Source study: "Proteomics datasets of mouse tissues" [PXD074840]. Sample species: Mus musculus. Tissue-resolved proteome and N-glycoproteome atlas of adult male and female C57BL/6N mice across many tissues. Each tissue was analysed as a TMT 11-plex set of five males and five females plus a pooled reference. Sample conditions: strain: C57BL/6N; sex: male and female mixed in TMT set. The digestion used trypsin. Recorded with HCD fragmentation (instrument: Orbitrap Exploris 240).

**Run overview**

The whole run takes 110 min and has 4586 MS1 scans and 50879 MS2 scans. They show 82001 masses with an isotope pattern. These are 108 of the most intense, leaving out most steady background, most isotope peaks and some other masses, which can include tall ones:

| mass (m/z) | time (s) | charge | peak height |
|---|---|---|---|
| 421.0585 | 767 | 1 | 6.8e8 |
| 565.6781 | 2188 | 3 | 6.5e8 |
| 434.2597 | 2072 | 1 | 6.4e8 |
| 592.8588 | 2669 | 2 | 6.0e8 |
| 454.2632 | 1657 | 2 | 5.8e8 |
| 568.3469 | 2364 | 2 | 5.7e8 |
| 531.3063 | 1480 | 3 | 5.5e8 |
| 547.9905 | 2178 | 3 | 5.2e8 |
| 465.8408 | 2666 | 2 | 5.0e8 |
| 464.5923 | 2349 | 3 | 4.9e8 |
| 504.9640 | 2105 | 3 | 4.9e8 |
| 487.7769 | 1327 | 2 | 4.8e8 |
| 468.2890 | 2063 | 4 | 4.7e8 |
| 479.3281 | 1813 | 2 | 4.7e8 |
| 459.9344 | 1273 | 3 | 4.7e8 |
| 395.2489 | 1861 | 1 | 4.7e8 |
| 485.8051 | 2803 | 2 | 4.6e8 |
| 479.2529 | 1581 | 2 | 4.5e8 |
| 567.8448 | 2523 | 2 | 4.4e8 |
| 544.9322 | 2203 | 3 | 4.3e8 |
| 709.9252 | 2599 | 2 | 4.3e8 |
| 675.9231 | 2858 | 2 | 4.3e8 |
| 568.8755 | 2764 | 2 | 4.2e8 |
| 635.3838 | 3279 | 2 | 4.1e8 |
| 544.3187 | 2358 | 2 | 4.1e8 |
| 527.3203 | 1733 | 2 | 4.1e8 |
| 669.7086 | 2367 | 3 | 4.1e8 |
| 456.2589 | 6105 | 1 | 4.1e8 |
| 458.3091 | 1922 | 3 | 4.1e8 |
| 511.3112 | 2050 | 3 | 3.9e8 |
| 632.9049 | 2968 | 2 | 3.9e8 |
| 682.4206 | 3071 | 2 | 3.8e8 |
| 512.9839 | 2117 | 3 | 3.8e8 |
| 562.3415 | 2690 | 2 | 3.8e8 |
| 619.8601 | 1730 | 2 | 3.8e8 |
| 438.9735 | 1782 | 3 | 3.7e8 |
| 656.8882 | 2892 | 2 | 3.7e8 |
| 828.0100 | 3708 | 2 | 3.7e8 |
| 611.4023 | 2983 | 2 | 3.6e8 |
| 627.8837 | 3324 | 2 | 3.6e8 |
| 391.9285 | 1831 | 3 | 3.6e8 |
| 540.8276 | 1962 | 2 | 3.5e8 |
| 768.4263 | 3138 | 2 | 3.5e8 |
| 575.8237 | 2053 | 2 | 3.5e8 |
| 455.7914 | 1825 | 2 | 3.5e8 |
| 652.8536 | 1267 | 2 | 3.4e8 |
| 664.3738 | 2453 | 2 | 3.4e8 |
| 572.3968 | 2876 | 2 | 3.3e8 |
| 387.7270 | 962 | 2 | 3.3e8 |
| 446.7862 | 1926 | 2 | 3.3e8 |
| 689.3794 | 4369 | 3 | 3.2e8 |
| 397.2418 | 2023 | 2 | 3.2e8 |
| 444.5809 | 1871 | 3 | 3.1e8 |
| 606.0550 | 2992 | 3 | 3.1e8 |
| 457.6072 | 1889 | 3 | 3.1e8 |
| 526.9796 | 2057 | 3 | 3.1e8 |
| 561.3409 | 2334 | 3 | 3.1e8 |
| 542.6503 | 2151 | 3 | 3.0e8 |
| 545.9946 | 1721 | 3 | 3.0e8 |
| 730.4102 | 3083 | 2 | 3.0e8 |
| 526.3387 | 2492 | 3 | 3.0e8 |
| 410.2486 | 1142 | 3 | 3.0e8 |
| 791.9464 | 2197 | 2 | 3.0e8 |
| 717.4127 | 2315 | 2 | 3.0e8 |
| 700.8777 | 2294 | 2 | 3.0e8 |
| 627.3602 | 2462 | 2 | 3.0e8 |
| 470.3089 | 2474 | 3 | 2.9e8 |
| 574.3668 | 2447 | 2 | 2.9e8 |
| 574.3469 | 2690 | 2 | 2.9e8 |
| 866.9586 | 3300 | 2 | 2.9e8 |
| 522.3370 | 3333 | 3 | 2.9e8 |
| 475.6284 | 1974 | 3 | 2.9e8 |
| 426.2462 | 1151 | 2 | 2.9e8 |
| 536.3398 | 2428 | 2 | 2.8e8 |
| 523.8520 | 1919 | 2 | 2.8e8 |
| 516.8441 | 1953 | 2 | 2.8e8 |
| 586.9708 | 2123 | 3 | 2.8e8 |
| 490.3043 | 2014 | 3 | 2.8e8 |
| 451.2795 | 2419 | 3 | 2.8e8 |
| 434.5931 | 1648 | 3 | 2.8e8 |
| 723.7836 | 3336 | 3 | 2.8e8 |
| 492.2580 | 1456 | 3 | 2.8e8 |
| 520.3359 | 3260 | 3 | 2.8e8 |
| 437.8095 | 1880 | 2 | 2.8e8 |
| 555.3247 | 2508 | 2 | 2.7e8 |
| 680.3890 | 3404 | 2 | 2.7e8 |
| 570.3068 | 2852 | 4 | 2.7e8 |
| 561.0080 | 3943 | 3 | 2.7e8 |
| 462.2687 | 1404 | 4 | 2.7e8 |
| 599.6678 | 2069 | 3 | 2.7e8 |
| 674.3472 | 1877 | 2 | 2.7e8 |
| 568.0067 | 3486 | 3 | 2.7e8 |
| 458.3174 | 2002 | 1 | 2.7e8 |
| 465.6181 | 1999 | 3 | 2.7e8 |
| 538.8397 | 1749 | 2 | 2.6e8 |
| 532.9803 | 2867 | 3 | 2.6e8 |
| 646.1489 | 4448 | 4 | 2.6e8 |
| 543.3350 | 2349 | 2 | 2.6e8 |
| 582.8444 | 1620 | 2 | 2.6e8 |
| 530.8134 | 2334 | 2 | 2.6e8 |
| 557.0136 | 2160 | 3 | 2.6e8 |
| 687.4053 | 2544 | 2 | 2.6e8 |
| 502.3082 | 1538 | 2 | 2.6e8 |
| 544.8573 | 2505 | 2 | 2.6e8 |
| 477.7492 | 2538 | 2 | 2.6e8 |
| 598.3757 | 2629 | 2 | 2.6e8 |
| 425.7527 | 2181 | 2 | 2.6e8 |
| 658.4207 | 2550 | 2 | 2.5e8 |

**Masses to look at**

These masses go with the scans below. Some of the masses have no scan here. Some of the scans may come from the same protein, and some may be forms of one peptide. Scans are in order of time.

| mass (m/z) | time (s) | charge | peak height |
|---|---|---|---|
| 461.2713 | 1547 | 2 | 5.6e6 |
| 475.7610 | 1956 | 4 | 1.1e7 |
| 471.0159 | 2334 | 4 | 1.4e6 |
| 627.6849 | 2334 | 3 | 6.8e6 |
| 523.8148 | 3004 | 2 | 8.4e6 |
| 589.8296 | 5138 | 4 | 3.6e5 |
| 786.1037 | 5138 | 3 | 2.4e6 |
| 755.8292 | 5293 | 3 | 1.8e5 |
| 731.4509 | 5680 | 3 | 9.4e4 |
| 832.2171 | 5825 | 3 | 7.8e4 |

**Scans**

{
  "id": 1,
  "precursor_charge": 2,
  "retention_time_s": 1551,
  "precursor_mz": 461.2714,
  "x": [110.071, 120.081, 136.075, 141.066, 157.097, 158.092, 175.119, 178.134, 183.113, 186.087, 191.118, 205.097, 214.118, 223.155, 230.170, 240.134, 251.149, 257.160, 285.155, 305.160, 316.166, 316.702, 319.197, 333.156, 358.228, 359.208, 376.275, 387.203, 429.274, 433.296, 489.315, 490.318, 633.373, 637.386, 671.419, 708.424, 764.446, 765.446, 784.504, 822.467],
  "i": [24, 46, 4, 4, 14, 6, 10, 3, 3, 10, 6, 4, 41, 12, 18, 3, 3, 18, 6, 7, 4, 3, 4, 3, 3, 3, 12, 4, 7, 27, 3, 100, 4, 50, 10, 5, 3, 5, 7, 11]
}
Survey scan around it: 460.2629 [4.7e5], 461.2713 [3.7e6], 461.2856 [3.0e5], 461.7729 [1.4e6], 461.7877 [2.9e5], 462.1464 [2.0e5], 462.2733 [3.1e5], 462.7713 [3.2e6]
Proposed peptide: unknown

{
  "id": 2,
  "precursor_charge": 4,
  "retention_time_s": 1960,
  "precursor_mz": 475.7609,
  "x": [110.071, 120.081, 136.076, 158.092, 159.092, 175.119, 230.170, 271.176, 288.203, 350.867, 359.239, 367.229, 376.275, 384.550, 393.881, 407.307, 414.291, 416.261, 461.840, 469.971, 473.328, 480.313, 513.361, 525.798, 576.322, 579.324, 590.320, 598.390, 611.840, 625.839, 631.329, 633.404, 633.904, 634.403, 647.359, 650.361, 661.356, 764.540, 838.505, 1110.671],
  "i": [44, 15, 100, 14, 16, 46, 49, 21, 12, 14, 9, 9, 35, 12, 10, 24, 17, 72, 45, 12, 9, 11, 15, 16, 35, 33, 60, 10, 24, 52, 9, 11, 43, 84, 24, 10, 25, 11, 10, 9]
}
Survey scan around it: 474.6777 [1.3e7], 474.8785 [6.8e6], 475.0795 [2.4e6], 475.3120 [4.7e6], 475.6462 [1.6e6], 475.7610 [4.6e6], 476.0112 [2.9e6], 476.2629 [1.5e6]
Proposed peptide: (tmt)-ALVHERDEAAYGALR - secure, 99%
Protein: Proteasome activator complex subunit 2 (Psme2, P97372)
Assigned peaks:
- 110.071: imm. H
- 136.076: imm. Y
- 158.092: y1-NH3
- 175.119: y1
- 230.170: cleaved tag
- 271.176: y2-NH3
- 288.203: y2
- 350.867: b7^3
- 359.239: y3
- 393.881: b8^3
- 414.291: b2
- 416.261: y4
- 513.361: b3
- 525.798: b7^2
- 579.324: y5
- 590.320: b8^2
- 625.839: b9^2
- 650.361: y6
- 661.356: b10^2

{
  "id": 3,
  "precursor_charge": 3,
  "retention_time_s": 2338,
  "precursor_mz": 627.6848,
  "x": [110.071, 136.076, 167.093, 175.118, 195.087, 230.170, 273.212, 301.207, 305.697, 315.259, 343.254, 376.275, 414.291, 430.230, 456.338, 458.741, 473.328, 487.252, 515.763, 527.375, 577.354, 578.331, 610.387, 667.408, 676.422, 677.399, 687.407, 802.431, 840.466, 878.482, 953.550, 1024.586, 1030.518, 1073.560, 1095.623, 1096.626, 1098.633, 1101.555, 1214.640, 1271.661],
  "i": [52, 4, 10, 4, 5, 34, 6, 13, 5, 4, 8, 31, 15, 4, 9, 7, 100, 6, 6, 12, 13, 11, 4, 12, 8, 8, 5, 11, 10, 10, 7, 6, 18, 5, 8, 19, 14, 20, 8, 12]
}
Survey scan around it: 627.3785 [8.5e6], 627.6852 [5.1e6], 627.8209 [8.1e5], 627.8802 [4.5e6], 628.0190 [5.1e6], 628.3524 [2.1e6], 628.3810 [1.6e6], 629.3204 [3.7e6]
Proposed peptide: (tmt)-IIAC(cam)DGGGGALGHPK(tmt) - secure, 99%
Protein: NADH dehydrogenase [ubiquinone] iron-sulfur protein 6, mitochondrial (Ndufs6, P52503)
Assigned peaks:
- 110.071: imm. H
- 167.093: internal-GH-CO
- 195.087: internal-GH
- 230.170: cleaved tag
- 305.697: y3^2
- 315.259: a1
- 343.254: b1
- 376.275: y1
- 456.338: b2
- 473.328: y2
- 527.375: b3
- 610.387: y3
- 667.408: y4
- 687.407: b4
- 802.431: b5
- 1030.518: b9
- 1073.560: a10
- 1101.555: b10
- 1214.640: b11
- 1271.661: b12
Probable second peptide in the scan: (tmt)-ALYVSDK(tmt), 2+, precursor 627.38. Ions: b2 414.291, b3 577.354, y3 578.331, b4 676.422, y4 677.399, y5 840.466, b6 878.482, y6 953.550

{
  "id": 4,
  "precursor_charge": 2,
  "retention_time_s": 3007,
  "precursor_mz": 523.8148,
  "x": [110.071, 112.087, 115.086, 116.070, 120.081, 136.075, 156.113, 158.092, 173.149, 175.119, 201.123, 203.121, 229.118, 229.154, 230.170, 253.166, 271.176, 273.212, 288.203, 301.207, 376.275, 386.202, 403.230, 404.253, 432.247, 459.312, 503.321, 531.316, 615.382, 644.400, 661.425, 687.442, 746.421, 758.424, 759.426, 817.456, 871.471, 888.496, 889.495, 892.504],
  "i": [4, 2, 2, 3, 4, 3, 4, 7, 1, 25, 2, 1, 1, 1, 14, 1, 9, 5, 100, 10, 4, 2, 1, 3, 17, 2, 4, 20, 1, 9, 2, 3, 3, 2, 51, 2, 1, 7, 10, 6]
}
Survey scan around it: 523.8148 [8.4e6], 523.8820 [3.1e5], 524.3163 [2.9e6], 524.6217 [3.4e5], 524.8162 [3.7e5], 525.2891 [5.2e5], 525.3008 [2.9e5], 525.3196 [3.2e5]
Proposed peptide: (tmt)-AMVLDLR - secure, 99%
Protein: Proteasome activator complex subunit 2 (Psme2, P97372)
Assigned peaks:
- 112.087: imm. R-NH3
- 158.092: y1-NH3
- 175.119: y1
- 201.123: internal-LD-CO
- 229.118: internal-LD
- 230.170: cleaved tag
- 271.176: y2-NH3
- 273.212: a1
- 288.203: y2
- 301.207: b1
- 386.202: y3-NH3
- 403.230: y3
- 404.253: a2
- 432.247: b2
- 503.321: a3
- 531.316: b3
- 615.382: y5
- 644.400: b4
- 746.421: y6
- 759.426: b5

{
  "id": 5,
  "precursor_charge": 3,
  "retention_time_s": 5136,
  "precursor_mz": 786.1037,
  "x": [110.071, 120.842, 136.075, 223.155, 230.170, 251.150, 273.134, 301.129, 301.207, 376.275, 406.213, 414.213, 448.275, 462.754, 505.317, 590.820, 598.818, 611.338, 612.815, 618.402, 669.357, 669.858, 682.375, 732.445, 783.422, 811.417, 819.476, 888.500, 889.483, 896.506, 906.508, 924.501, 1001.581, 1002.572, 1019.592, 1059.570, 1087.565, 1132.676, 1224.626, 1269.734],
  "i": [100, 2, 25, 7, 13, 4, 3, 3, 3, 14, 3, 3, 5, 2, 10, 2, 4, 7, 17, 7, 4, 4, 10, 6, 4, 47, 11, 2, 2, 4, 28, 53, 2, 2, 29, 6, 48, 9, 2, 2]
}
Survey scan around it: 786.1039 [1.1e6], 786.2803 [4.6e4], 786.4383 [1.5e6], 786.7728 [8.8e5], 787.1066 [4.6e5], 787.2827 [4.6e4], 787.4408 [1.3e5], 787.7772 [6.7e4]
Proposed peptide: (tmt)-AFYAELYHIISSNLEK(tmt) - secure, 99%
Protein: Proteasome activator complex subunit 2 (Psme2, P97372)
Assigned peaks:
- 110.071: imm. H
- 136.075: imm. Y
- 223.155: internal-HI-CO
- 230.170: cleaved tag
- 251.150: internal-HI
- 273.134: internal-YH-CO
- 301.129: internal-YH
- 301.207: b1
- 376.275: y1
- 414.213: internal-LYH
- 448.275: b2
- 505.317: y2
- 611.338: b3
- 612.815: b8^2
- 618.402: y3
- 669.357: b9^2
- 669.858: b9^2 iso1
- 682.375: b4
- 732.445: y4
- 783.422: a5
- 811.417: b5
- 819.476: y5
- 888.500: y6-H2O
- 889.483: y6-NH3
- 896.506: a6
- 906.508: y6
- 924.501: b6
- 1001.581: y7-H2O
- 1002.572: y7-NH3
- 1019.592: y7
- 1059.570: a7
- 1087.565: b7
- 1132.676: y8
- 1224.626: b8
- 1269.734: y9

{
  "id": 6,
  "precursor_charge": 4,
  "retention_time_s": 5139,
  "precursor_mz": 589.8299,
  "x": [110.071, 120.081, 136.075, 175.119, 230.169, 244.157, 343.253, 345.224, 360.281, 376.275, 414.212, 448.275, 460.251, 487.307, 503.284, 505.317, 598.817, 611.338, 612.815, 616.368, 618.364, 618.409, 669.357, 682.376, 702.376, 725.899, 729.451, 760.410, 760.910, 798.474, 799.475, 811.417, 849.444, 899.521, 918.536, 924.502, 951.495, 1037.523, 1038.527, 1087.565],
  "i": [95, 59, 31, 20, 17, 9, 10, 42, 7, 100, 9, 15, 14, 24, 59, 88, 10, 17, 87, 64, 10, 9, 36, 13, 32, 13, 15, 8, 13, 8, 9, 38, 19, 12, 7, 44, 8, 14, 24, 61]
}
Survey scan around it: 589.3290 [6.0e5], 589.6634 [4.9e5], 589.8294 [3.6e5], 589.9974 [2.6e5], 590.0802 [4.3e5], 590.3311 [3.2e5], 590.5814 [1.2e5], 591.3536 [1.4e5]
Same neutral mass as scan 5, at another charge and at about the same time. Recurring here: that scan's b4, b5, b6, b7, b8^2, b9^2, y1 and y2.
Proposed peptide: (tmt)-AFYAELYHIISSNLEK(tmt) - secure, 99%
Protein: Proteasome activator complex subunit 2 (Psme2, P97372)
Assigned peaks:
- 110.071: imm. H
- 120.081: imm. F
- 136.075: imm. Y
- 230.169: cleaved tag
- 244.157: y2-H2O^2
- 376.275: y1
- 414.212: internal-LYH
- 448.275: b2
- 487.307: y2-H2O
- 505.317: y2
- 611.338: b3
- 612.815: b8^2
- 669.357: b9^2
- 682.376: b4
- 725.899: b10^2
- 760.410: b11-H2O^2
- 760.910: b11-H2O^2 iso1
- 811.417: b5
- 924.502: b6
- 1087.565: b7
Probable second peptide in the scan: (tmt)-LC(cam)LISTFLEDGIR, 3+, precursor 589.33. Ions: y1 175.119, y3 345.224, y4 460.251, b2 503.284, b3 616.368, y6 702.376, b4 729.451, y7 849.444, y9 1037.523

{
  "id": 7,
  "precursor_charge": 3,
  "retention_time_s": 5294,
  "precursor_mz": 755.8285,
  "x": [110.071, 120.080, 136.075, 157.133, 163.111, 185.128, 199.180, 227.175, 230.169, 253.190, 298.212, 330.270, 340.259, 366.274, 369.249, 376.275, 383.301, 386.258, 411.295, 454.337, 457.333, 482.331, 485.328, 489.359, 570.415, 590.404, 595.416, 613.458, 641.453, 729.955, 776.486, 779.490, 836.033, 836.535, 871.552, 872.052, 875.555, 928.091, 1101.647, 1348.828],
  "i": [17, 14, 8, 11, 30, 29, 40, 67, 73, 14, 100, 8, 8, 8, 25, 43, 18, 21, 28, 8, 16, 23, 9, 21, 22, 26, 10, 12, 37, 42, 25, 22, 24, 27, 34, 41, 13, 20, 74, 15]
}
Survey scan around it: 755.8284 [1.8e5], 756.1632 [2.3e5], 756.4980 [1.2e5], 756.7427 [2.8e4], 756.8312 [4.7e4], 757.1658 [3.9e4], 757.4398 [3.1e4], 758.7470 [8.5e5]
Proposed peptide: LLALLALVK(tmt)PEVWTLK(tmt) - secure, 99%
Protein: Proteasome activator complex subunit 2 (Psme2, P97372)
Assigned peaks:
- 157.133: internal-LA-CO
- 185.128: internal-LA
- 199.180: a2
- 227.175: b2
- 230.169: cleaved tag
- 298.212: b3
- 369.249: internal-ALLA
- 376.275: y1
- 383.301: a4
- 411.295: b4
- 457.333: internal-VK(tmt)
- 489.359: y2
- 570.415: internal-LVK(tmt)
- 590.404: y3
- 595.416: b6
- 641.453: internal-ALVK(tmt)
- 729.955: y8^2
- 776.486: y4
- 779.490: y9^2
- 836.033: y10^2
- 836.535: y10^2 iso1
- 871.552: y11^2
- 872.052: y11^2 iso1
- 875.555: y5
- 928.091: y12^2
- 1101.647: y7

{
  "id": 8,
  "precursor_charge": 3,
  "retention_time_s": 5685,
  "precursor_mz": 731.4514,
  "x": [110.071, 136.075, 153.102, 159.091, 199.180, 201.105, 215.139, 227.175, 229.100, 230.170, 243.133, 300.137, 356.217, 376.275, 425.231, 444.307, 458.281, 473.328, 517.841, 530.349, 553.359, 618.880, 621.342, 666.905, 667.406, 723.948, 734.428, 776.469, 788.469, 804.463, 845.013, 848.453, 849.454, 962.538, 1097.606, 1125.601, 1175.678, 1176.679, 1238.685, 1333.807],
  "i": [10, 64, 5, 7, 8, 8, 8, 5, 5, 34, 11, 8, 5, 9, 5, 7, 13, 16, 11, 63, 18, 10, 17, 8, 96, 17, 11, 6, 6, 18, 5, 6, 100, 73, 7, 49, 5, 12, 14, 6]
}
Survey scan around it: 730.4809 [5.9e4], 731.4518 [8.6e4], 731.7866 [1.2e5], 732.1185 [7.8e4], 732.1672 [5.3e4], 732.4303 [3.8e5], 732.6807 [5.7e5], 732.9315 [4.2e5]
Proposed peptide: (tmt)-C(cam)ILVITWIQHLIPK(tmt) - uncertain, 60%; alternatively anything else - uncertain, 40%
Protein: Proteasome activator complex subunit 2 (Psme2, P97372), if the peptide is right
Assigned peaks:
- 110.071: imm. H
- 159.091: imm. W
- 230.170: cleaved tag
- 376.275: y1
- 473.328: y2
Probable second peptide in the scan: (tmt)-LDYIDLYIIELPMAFK(tmt)PGK(tmt), 4+, precursor 732.43. Ions: b2 458.281, y3 530.349, b3 621.342, b4 734.428, b5 849.454, b6 962.538, b7 1125.601, b8 1238.685, y8 1333.807

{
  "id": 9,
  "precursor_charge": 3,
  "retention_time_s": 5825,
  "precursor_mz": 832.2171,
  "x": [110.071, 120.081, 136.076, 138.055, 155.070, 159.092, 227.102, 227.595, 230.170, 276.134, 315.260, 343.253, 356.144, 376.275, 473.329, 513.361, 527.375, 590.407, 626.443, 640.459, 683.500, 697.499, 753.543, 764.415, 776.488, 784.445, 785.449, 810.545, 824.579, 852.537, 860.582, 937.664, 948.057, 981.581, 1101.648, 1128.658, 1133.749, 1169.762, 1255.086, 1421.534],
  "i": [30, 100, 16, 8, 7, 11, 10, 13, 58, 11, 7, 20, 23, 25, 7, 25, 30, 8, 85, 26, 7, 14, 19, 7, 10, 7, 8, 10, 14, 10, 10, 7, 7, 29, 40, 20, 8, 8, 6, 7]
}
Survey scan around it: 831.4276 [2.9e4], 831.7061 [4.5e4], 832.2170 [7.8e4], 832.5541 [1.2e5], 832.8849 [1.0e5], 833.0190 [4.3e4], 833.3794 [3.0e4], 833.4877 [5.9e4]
Against scan 7, the neutral mass is about 229.17 Da heavier. The peaks in common include scan 7's y1, y3, y4 and y7. Shifted by that mass: that scan's b3 to 527.375, b4 to 640.459, b6 to 824.579.
Proposed peptide: (tmt)-LLALLALVK(tmt)PEVWTLK(tmt) - secure, 99%
Protein: Proteasome activator complex subunit 2 (Psme2, P97372)
Assigned peaks:
- 159.092: imm. W
- 230.170: cleaved tag
- 315.260: a1
- 343.253: b1
- 376.275: y1
- 527.375: b3
- 590.407: y3
- 640.459: b4
- 697.499: b9^2
- 753.543: b5
- 776.488: y4
- 810.545: b11^2
- 824.579: b6
- 937.664: b7
- 1101.648: y7

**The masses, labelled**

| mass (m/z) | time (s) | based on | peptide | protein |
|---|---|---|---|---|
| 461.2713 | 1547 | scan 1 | no label | - |
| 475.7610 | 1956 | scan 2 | (tmt)-ALVHERDEAAYGALR | Psme2 |
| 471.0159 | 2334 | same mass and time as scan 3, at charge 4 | (tmt)-IIAC(cam)DGGGGALGHPK(tmt) | Ndufs6 |
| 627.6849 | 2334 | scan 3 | (tmt)-IIAC(cam)DGGGGALGHPK(tmt) | Ndufs6 |
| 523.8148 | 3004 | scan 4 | (tmt)-AMVLDLR | Psme2 |
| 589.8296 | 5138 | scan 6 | (tmt)-AFYAELYHIISSNLEK(tmt) | Psme2 |
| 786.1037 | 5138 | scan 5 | (tmt)-AFYAELYHIISSNLEK(tmt) | Psme2 |
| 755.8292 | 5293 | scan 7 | LLALLALVK(tmt)PEVWTLK(tmt) | Psme2 |
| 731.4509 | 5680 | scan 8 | (tmt)-C(cam)ILVITWIQHLIPK(tmt) (uncertain) | Psme2, if the peptide is right |
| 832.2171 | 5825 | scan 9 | (tmt)-LLALLALVK(tmt)PEVWTLK(tmt) | Psme2 |

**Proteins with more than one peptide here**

- Scans 2, 4, 5, 6, 7 and 9: 4 peptides of Proteasome activator complex subunit 2 (Psme2, P97372). These scans cover residues 100-115 and 189-226 of its 239 residues. Scan 8 may belong here too.